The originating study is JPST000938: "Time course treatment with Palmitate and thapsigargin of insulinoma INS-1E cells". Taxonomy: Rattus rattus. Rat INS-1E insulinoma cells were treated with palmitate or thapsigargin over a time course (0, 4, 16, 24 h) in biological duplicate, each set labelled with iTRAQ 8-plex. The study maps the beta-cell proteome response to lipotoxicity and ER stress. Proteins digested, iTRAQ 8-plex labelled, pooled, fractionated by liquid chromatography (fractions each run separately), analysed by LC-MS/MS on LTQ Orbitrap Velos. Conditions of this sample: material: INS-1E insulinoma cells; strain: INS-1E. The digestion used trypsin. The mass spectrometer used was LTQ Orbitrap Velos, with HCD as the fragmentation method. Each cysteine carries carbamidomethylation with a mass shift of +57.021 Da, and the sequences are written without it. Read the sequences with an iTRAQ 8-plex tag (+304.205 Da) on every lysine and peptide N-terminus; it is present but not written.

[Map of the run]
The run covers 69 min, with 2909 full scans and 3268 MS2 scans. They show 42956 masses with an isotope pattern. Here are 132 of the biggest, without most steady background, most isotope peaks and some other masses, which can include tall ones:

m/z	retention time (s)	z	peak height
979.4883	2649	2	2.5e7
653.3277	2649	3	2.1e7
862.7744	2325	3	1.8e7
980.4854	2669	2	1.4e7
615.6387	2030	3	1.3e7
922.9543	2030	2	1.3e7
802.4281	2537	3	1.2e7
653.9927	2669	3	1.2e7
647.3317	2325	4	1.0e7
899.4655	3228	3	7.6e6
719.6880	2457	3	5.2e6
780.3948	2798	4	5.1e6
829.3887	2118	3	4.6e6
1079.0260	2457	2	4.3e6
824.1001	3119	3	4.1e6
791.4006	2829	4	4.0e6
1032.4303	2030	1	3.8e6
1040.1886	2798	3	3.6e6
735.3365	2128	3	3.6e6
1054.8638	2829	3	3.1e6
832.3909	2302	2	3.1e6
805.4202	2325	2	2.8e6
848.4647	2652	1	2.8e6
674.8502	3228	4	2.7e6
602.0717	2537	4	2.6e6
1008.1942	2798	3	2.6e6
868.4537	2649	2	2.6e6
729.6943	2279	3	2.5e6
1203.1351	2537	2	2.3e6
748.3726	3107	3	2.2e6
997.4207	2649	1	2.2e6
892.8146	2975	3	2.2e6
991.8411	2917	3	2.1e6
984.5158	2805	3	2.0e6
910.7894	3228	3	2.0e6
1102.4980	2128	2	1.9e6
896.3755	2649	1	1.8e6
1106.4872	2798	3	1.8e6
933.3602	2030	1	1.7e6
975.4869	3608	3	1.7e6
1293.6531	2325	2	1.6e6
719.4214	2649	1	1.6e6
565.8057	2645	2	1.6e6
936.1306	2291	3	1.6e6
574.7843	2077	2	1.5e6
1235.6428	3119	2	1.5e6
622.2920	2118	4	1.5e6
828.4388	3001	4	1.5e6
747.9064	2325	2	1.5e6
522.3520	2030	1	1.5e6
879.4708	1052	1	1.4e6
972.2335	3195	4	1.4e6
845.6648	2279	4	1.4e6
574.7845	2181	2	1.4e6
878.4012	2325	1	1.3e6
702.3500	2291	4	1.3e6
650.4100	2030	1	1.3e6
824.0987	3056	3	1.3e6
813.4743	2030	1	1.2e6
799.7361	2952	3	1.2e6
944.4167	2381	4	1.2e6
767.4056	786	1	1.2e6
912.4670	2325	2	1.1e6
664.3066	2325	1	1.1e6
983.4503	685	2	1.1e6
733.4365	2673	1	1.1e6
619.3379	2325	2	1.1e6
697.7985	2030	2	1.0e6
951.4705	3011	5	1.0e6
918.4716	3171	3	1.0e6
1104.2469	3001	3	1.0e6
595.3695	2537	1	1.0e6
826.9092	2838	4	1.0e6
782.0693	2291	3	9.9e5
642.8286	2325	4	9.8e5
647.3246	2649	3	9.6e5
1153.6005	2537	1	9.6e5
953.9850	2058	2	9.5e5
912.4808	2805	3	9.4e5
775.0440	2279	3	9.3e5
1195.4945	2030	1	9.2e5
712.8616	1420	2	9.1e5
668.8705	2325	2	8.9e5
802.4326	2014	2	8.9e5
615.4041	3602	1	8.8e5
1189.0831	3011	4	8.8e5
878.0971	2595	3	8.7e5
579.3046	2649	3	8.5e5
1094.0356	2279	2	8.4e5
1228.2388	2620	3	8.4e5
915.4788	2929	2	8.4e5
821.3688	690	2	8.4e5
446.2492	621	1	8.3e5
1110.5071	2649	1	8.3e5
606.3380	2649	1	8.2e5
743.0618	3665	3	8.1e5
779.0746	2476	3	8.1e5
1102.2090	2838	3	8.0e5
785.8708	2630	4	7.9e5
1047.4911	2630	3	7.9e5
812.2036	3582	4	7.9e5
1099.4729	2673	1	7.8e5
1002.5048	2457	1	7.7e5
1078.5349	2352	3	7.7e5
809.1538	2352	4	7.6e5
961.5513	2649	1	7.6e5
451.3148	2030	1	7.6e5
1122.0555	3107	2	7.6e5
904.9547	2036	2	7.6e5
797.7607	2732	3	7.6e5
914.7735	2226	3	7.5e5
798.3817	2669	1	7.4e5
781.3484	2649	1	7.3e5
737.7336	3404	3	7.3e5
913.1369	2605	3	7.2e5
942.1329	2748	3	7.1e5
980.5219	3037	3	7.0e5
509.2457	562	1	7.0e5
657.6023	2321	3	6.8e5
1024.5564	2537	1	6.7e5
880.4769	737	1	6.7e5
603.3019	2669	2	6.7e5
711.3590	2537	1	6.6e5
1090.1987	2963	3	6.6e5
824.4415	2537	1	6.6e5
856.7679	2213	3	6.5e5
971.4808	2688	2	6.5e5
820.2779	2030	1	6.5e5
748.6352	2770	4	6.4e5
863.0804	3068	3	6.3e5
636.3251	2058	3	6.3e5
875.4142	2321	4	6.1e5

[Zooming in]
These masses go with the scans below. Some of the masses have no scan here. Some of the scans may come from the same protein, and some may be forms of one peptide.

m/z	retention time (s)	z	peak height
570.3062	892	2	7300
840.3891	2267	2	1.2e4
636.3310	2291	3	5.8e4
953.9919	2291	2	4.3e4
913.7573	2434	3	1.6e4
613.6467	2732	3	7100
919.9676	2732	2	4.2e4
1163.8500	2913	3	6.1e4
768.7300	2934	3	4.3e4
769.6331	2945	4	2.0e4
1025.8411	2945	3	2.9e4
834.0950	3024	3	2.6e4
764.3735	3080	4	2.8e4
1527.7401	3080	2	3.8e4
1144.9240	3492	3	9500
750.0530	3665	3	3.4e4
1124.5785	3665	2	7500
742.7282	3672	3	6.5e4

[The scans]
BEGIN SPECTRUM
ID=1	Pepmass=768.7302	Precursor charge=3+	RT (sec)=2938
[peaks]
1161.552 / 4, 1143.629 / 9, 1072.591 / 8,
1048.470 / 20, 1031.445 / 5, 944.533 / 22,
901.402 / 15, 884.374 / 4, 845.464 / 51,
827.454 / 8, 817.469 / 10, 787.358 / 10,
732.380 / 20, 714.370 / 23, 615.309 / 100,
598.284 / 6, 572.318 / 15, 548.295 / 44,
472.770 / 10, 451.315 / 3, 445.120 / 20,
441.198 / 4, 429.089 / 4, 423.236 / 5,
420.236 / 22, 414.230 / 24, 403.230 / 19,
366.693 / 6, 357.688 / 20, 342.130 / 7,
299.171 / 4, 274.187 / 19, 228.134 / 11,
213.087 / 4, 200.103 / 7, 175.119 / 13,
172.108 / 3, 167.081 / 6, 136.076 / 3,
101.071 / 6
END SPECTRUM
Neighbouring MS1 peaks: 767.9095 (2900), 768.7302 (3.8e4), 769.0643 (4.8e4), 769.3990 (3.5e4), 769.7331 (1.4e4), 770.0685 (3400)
Peak assignments: y1 at 175.12; y2 at 274.19; y3 at 403.23; y5 at 615.31; y7 at 787.36; y8 at 901.40; y9 at 1048.47; y10 at 1161.55; b1 at 420.24; b2 at 548.30; b4 at 732.38; b5 at 845.46; b6 at 944.53; b7 at 1072.59; b8 at 1143.63; y5-NH3 at 598.28; y8-NH3 at 884.37; y9-NH3 at 1031.45; b4-H2O at 714.37; b5-H2O at 827.45; a5 at 817.47; int(QA-CO) at 172.11; int(QA) at 200.10; int(DP) at 213.09; int(VQ) at 228.13; int(VQA) at 299.17; int(PDE) at 342.13; int(PDEV) at 441.20; imm. Q at 101.07
Putative peptide: DQPSLVQAIFNGDPDEVR [high, 99%]
From: Serine/threonine-protein phosphatase 6 regulatory ankyrin repeat subunit A (Ankrd28, A0A8I5ZRD0, Rattus norvegicus)

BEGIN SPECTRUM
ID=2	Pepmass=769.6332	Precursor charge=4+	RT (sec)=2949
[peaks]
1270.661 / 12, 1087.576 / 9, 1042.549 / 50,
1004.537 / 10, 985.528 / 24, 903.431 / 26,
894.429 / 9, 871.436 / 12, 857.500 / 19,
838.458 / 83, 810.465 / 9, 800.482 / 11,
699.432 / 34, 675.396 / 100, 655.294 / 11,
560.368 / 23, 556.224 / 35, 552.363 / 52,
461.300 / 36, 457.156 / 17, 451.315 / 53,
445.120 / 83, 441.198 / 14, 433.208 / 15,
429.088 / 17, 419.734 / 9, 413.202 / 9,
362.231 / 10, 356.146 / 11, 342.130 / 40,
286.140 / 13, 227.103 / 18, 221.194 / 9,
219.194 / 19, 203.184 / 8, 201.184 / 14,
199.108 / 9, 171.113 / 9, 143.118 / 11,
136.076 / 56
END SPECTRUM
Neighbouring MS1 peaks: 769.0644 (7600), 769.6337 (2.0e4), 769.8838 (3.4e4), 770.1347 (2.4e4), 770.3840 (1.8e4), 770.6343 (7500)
Peak assignments: y1 at 451.32; y2 at 552.36; y3 at 699.43; y4 at 800.48; y5 at 857.50; y6 at 1004.54; y13 2+ at 903.43; b1 at 362.23; b2 at 461.30; b3 at 560.37; b4 at 675.40; b5 at 838.46; b6 at 985.53; b7 at 1042.55; b9 at 1270.66; y7-CH4SO at 1087.58; y13-CH4SO 2+ at 871.44; y13-H2O 2+ at 894.43; a5 at 810.47; int(GL-CO) at 143.12; int(GL) at 171.11; int(PE-CO) at 199.11; int(PE) at 227.10; int(GLD) at 286.14; int(DPE) at 342.13; int(FGLD) at 433.21; int(PEDV) at 441.20; int(DPED) at 457.16; int(PEDVD) at 556.22; int(PEDVDV) at 655.29; imm. Y at 136.08
Putative peptide: GVVDYFGLDPEDVDVM(ox)M(ox)GTFTK [high, 99%]
From: Serine palmitoyltransferase 2 (Sptlc2, Q3B7D2, Rattus norvegicus)

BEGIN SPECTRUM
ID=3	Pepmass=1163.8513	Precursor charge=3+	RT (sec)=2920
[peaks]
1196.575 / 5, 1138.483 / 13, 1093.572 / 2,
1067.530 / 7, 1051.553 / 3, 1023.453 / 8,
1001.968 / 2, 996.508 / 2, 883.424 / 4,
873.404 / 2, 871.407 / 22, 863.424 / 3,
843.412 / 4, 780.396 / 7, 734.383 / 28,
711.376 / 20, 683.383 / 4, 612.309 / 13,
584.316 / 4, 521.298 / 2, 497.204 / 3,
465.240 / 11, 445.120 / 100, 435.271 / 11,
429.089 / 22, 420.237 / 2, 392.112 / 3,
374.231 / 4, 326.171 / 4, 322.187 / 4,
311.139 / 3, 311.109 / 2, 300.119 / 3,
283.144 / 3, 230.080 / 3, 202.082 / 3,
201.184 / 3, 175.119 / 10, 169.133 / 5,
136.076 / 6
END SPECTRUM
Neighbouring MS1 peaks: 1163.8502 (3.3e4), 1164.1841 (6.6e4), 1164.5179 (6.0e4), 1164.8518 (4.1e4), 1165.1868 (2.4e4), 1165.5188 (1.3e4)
Peak assignments: y1 at 175.12; y2 at 322.19; y3 at 435.27; y6 at 734.38; y7 at 863.42; y8 at 1023.45; y9 at 1138.48; b1 at 465.24; b2 at 612.31; b3 at 711.38; b4 at 871.41; b6 at 1067.53; b7 at 1196.58; a2 at 584.32; a3 at 683.38; a4 at 843.41; int(NS) at 202.08; int(ND) at 230.08; int(PSD) at 300.12; int(PVE) at 326.17; imm. Y at 136.08
Putative peptide: CFVCPVEYNNDTNSFTVDCEPSDLFR [high, 99%]
From: Phosphatidate cytidylyltransferase 2 (Cds2, Q91XU8, Rattus norvegicus)

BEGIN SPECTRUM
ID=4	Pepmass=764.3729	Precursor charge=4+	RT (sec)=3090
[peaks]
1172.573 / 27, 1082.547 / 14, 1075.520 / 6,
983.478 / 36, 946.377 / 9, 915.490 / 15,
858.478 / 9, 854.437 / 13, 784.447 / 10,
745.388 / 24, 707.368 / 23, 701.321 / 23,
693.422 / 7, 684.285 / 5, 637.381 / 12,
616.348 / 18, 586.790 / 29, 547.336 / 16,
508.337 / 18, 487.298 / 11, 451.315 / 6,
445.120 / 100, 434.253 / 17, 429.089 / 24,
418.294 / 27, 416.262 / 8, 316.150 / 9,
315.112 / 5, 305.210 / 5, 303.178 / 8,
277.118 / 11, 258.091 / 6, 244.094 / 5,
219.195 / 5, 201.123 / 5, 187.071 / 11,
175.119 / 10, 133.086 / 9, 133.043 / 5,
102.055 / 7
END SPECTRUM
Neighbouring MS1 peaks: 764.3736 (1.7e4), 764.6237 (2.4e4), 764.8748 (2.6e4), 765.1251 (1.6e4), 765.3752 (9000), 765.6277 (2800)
Peak assignments: y1 at 175.12; y2 at 303.18; y3 at 416.26; y4 at 487.30; y5 at 616.35; y6 at 745.39; y7 at 858.48; y8 at 915.49; y9 at 1075.52; y10 at 1172.57; y10 2+ at 586.79; b1 at 434.25; b2 at 547.34; b3 at 707.37; b4 at 854.44; b5 at 983.48; b6 at 1082.55; int(GE) at 187.07; int(SL) at 201.12; int(GEG) at 244.09; int(PC) at 258.09; int(FE) at 277.12; int(PCG) at 315.11; int(SLD) at 316.15; imm. E at 102.06; imm. C(cam) at 133.04; tag ion at 305.21
Putative peptide: ELCFEVGEGESLDLPCGLEEAIQR [high, 99%]
From: Peptidyl-prolyl cis-trans isomerase FKBP4 (Fkbp4, Q9QVC8, Rattus norvegicus)

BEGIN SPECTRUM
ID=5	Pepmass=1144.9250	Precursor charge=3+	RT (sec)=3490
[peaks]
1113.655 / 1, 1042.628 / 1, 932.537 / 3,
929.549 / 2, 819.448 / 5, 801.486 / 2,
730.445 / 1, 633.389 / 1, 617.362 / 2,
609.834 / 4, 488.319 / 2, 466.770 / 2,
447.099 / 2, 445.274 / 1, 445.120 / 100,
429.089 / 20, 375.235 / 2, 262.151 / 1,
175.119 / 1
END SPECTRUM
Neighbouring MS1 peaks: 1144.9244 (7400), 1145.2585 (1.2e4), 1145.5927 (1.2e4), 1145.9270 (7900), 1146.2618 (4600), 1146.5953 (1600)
Peak assignments: y1 at 175.12; y2 at 262.15; y3 at 375.24; y4 at 488.32; y5 at 617.36; y6 at 730.45; y7 at 801.49; y8 at 929.55; y9 at 1042.63; y10 at 1113.66; b3 at 633.39; b5 at 819.45; b6 at 932.54
Putative peptide: SLQADISQAAQM(ox)INSDPNDALQALEILSR [fairly high, 90%]
From: Solute carrier family 25 member 3 (Tmpo, A0A8I6AFR4, Rattus norvegicus)

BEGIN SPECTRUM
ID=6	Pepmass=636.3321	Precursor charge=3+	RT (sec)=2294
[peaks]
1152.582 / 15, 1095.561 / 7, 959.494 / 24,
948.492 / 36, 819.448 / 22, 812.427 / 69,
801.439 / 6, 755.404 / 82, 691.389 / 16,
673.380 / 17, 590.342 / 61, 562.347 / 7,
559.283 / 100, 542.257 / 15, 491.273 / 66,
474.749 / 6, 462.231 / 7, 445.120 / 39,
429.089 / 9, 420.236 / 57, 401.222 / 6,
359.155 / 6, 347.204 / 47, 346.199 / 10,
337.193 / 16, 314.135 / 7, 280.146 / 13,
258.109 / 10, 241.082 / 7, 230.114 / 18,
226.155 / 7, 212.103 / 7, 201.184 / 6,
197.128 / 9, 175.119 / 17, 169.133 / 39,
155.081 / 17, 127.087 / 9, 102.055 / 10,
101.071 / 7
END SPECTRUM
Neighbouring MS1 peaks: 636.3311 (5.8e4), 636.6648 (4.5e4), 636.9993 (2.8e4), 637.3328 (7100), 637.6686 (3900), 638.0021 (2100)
Peak assignments: y1 at 175.12; y3 at 347.20; y4 at 462.23; y5 at 559.28; y5 2+ at 280.15; y7 at 755.40; y8 at 812.43; y9 at 959.49; b1 at 420.24; b2 at 491.27; b3 at 590.34; b4 at 691.39; b5 at 819.45; b6 at 948.49; b7 at 1095.56; b8 at 1152.58; y5-NH3 at 542.26; b4-H2O at 673.38; b5-H2O at 801.44; a3 at 562.35; int(GP-CO) at 127.09; int(GP) at 155.08; int(PV-CO) at 169.13; int(PV) at 197.13; int(TQ-H2O) at 212.10; int(TQ) at 230.11; int(QE) at 258.11; int(PDT) at 314.14; int(TQE) at 359.16; int(FGPV) at 401.22; imm. Q at 101.07; imm. E at 102.06
Putative peptide: N(deam)AVTQEFGPVPDTAR [high, 99%]
From: Aconitate hydratase, mitochondrial (Aco2, Q9ER34, Rattus norvegicus)

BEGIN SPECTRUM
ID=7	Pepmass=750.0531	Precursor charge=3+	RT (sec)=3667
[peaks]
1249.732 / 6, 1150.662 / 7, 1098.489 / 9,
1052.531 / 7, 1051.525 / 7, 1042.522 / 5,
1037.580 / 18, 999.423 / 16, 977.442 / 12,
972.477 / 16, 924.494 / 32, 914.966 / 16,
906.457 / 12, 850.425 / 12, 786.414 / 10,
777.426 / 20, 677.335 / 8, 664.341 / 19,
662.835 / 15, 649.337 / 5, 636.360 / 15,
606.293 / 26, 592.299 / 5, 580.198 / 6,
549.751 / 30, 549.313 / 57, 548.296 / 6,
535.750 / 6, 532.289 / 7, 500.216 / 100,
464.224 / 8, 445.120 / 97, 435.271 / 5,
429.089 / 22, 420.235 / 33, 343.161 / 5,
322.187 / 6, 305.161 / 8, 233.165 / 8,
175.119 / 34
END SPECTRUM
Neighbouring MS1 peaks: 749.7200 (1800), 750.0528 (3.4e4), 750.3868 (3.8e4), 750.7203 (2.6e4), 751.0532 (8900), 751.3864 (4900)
Peak assignments: y1 at 175.12; y2 at 322.19; y3 at 435.27; y4 at 549.31; y5 at 664.34; y6 at 777.43; y7 at 924.49; y8 at 1037.58; y9 at 1150.66; y10 at 1249.73; y13 2+ at 786.41; y15 2+ at 914.97; b1 at 420.24; b2 at 548.30; b3 at 677.34; b6 at 999.42; b7 at 1098.49; y2-NH3 at 305.16; y4-NH3 at 532.29; int(IDN) at 343.16
Putative peptide: DQEGQDVLLFIDNIFR + a sodium ion in place of a proton (+21.982 Da) (site open) [fairly high, 90%]
From: ATP synthase F(1) complex catalytic subunit beta, mitochondrial (Atp5f1b, P10719, Rattus norvegicus)

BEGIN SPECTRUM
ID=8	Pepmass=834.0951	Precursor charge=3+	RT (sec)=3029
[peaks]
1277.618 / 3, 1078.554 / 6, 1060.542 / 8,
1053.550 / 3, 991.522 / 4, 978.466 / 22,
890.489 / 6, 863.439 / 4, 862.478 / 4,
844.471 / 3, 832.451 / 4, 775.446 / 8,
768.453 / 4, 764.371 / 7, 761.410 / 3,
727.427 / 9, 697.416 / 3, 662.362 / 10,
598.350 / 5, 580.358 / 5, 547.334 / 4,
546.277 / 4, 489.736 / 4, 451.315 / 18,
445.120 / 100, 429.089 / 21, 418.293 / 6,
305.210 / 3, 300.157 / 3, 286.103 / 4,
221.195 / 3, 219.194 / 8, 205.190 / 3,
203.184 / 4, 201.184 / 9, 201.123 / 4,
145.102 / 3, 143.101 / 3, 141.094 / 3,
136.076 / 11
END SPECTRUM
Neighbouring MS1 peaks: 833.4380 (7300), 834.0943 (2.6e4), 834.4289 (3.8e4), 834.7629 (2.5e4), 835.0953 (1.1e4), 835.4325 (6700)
Peak assignments: y1 at 451.32; y2 at 580.36; y3 at 727.43; y4 at 890.49; y5 at 1053.55; b4 at 764.37; b5 at 863.44; b6 at 978.47; b9 at 1277.62; int(DIA) at 300.16; imm. Y at 136.08; tag ion at 305.21
Putative peptide: TQDDVDIADVAYYFEK [high, 99%]
From: Epithelial cell adhesion molecule (Epcam, O55159, Rattus norvegicus)

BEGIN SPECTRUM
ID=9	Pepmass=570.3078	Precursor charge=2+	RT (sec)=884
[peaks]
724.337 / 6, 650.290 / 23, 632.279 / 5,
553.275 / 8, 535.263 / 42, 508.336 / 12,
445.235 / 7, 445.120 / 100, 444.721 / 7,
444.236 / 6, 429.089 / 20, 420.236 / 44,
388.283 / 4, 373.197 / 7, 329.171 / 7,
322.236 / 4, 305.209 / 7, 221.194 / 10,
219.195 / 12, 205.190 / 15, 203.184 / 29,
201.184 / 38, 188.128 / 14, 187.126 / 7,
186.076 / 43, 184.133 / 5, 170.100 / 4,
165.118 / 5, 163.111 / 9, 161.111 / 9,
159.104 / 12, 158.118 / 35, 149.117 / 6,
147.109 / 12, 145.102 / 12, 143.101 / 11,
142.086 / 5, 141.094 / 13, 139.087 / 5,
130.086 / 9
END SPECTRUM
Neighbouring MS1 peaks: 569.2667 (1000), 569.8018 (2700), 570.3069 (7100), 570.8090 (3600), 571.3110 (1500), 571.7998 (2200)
Peak assignments: no ion series assigned
Putative peptide: no reliable match

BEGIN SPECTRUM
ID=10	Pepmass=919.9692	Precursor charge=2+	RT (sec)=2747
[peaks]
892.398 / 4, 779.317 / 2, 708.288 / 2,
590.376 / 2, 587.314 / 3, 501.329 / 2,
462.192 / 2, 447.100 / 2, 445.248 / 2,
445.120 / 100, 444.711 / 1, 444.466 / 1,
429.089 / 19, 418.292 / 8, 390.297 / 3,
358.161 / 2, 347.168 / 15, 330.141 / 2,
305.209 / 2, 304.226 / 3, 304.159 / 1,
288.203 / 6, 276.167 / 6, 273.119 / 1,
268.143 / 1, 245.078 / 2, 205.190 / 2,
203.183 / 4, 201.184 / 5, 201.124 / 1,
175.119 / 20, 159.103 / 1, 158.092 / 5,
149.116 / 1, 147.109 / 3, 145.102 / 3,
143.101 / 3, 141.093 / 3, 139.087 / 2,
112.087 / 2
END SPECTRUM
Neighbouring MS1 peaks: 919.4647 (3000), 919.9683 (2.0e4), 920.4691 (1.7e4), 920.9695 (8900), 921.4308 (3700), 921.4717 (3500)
Peak assignments: y1 at 175.12; y3 at 347.17; y4 at 462.19; y7 at 779.32; y8 at 892.40; b1 at 418.29; b3 at 590.38; y1-NH3 at 158.09; y2-NH3 at 273.12; y3-NH3 at 330.14; b2-H2O at 501.33; a1 at 390.30; int(LED) at 358.16; imm. R-NH3 at 112.09; tag ion at 305.21
Putative peptide: ITALEDISTEDGDR [high, 99%]
From: Centromere/kinetochore protein zw10 homolog (Zw10, Q4V8C2, Rattus norvegicus)

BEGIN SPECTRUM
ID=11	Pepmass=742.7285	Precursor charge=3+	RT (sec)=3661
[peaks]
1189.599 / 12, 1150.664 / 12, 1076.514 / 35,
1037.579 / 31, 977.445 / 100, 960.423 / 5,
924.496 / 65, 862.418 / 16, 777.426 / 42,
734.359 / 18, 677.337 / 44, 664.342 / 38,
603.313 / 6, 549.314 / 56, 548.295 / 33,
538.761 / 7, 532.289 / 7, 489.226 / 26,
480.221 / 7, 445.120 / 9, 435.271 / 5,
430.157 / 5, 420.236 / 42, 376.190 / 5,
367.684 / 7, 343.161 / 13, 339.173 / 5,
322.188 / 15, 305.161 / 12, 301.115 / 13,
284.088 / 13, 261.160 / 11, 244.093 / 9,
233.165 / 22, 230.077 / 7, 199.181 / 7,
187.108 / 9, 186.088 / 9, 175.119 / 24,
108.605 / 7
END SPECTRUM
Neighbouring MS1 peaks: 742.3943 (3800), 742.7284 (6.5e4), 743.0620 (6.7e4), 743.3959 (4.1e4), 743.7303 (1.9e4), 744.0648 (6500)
Against scan 7, the neutral mass is about 21.97 Da lighter. Shared peaks include that scan's y2, y3, y4, y5, y6, y7, y8 and y9. Shifted by that mass: that scan's b6 to 977.45, b7 to 1076.51.
Peak assignments: y1 at 175.12; y2 at 322.19; y3 at 435.27; y4 at 549.31; y5 at 664.34; y6 at 777.43; y7 at 924.50; y8 at 1037.58; y9 at 1150.66; b1 at 420.24; b2 at 548.30; b3 at 677.34; b4 at 734.36; b5 at 862.42; b6 at 977.45; b7 at 1076.51; b8 at 1189.60; y2-NH3 at 305.16; y4-NH3 at 532.29; b6-NH3 at 960.42; int(GQ) at 186.09; int(DN) at 230.08; int(LF-CO) at 233.17; int(QD) at 244.09; int(LF) at 261.16; int(GQD) at 301.12; int(QDV) at 343.16; int(FID) at 376.19; int(EGQD) at 430.16
Putative peptide: DQEGQDVLLFIDNIFR [high, 99%]
From: ATP synthase F(1) complex catalytic subunit beta, mitochondrial (Atp5f1b, P10719, Rattus norvegicus)

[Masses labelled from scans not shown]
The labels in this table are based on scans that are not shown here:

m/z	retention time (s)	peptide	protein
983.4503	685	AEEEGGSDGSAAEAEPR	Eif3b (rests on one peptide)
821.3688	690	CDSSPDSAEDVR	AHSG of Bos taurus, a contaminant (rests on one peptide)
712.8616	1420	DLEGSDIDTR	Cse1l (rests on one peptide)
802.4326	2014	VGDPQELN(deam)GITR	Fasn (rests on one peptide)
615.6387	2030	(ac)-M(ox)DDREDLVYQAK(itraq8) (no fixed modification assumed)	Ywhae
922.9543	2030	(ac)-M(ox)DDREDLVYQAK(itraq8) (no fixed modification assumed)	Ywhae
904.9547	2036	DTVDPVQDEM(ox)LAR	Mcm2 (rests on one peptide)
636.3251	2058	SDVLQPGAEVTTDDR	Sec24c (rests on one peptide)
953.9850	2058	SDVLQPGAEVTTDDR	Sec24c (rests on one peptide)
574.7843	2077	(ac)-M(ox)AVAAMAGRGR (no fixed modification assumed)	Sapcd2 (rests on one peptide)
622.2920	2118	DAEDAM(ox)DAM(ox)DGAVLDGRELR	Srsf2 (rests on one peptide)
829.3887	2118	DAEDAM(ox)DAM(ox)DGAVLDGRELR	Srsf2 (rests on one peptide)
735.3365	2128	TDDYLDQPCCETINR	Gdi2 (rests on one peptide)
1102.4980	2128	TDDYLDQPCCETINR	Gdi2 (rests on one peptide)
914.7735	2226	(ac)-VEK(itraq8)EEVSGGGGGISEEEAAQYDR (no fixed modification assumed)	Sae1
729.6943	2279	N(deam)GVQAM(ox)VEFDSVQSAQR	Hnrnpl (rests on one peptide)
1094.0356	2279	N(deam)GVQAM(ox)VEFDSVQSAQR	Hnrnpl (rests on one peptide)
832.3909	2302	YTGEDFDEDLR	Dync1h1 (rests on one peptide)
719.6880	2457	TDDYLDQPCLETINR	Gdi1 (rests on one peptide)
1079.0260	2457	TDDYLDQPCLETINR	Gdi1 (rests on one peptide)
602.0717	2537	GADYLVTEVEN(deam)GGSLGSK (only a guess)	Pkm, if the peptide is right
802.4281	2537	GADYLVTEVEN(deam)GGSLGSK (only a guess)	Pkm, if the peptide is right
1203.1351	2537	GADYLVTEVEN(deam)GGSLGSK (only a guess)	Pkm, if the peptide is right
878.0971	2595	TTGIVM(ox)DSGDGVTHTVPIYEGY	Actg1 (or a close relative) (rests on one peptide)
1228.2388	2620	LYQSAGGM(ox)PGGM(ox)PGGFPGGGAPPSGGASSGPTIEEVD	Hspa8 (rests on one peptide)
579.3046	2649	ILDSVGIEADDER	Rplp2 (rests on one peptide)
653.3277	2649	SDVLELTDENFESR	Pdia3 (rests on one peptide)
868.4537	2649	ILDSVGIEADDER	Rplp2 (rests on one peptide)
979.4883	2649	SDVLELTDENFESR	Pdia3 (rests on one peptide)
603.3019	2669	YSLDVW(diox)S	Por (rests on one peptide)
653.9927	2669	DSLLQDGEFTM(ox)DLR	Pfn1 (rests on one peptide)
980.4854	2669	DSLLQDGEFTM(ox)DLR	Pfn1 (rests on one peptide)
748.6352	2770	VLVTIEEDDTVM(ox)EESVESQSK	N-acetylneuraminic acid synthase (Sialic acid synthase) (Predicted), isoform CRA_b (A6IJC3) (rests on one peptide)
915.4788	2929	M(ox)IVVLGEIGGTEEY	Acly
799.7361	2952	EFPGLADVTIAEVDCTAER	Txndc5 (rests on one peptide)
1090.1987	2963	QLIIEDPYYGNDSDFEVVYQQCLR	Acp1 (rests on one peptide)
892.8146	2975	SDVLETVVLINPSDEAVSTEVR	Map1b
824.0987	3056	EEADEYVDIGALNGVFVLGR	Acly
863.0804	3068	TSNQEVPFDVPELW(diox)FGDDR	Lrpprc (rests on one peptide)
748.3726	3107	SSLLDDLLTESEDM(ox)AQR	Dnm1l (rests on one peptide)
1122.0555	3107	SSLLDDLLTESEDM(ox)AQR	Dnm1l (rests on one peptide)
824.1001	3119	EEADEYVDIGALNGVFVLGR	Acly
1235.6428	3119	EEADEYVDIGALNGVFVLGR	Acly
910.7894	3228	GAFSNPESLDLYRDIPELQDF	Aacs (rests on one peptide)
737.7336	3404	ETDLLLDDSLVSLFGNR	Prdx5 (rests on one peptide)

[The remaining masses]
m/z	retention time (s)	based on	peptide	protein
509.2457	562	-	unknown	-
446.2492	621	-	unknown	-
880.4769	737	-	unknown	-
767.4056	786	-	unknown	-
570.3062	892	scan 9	unknown	-
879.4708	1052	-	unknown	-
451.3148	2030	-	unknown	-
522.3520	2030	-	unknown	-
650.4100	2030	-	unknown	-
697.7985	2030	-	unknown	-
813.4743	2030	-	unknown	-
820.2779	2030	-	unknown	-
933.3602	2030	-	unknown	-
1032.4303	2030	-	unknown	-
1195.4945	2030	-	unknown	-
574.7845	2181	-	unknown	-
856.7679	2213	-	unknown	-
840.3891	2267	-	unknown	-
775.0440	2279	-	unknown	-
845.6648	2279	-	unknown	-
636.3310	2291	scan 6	N(deam)AVTQEFGPVPDTAR	Aco2
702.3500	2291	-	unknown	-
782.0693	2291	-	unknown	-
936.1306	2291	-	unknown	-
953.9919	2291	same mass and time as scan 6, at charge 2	N(deam)AVTQEFGPVPDTAR	Aco2
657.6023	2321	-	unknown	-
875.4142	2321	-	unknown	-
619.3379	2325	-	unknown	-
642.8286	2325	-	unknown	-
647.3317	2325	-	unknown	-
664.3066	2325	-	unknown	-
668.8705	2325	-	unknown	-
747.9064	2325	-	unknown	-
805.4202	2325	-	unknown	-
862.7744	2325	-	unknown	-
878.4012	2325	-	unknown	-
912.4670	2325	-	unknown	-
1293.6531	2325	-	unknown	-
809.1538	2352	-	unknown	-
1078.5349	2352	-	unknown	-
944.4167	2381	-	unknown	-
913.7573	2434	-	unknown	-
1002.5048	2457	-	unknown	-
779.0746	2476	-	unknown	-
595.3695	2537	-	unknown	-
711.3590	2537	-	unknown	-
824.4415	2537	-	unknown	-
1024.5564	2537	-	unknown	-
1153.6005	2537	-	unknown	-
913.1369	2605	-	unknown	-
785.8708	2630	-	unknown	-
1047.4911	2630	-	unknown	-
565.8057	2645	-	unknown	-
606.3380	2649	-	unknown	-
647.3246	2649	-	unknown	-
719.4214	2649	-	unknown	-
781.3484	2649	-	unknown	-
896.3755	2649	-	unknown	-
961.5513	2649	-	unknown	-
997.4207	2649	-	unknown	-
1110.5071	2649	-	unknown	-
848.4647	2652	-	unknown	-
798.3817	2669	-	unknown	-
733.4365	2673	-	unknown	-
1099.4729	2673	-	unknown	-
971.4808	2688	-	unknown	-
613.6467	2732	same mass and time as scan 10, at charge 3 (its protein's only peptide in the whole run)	ITALEDISTEDGDR	Zw10 (rests on one peptide)
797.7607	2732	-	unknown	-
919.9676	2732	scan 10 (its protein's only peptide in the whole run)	ITALEDISTEDGDR	Zw10 (rests on one peptide)
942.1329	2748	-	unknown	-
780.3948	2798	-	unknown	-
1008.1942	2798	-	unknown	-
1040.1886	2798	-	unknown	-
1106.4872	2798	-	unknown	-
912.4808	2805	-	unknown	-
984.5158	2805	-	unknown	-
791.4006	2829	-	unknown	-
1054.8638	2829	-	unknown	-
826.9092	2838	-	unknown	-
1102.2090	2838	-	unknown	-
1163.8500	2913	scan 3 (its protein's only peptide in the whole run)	CFVCPVEYNNDTNSFTVDCEPSDLFR	Cds2 (rests on one peptide)
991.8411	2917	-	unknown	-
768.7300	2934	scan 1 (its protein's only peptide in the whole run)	DQPSLVQAIFNGDPDEVR	Ankrd28 (rests on one peptide)
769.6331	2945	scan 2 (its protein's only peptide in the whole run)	GVVDYFGLDPEDVDVM(ox)M(ox)GTFTK	Sptlc2 (rests on one peptide)
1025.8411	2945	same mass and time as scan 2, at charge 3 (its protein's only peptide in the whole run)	GVVDYFGLDPEDVDVM(ox)M(ox)GTFTK	Sptlc2 (rests on one peptide)
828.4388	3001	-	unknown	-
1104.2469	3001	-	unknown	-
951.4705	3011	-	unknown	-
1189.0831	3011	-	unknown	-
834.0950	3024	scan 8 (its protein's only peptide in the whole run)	TQDDVDIADVAYYFEK	Epcam (rests on one peptide)
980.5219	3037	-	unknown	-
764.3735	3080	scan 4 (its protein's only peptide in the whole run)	ELCFEVGEGESLDLPCGLEEAIQR	Fkbp4 (rests on one peptide)
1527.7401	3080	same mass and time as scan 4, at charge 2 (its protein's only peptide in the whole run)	ELCFEVGEGESLDLPCGLEEAIQR	Fkbp4 (rests on one peptide)
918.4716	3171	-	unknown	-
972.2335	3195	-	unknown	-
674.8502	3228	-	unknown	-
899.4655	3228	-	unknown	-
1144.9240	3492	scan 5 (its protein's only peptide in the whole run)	SLQADISQAAQM(ox)INSDPNDALQALEILSR	Tmpo (rests on one peptide)
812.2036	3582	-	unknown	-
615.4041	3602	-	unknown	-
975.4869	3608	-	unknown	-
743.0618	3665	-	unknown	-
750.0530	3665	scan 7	DQEGQDVLLFIDNIFR, carrying a sodium ion in place of a proton (+21.982 Da) at an undetermined site	Atp5f1b
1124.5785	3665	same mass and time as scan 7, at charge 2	DQEGQDVLLFIDNIFR with a sodium ion in place of a proton (+21.982 Da); the site is not settled	Atp5f1b
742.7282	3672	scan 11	DQEGQDVLLFIDNIFR	Atp5f1b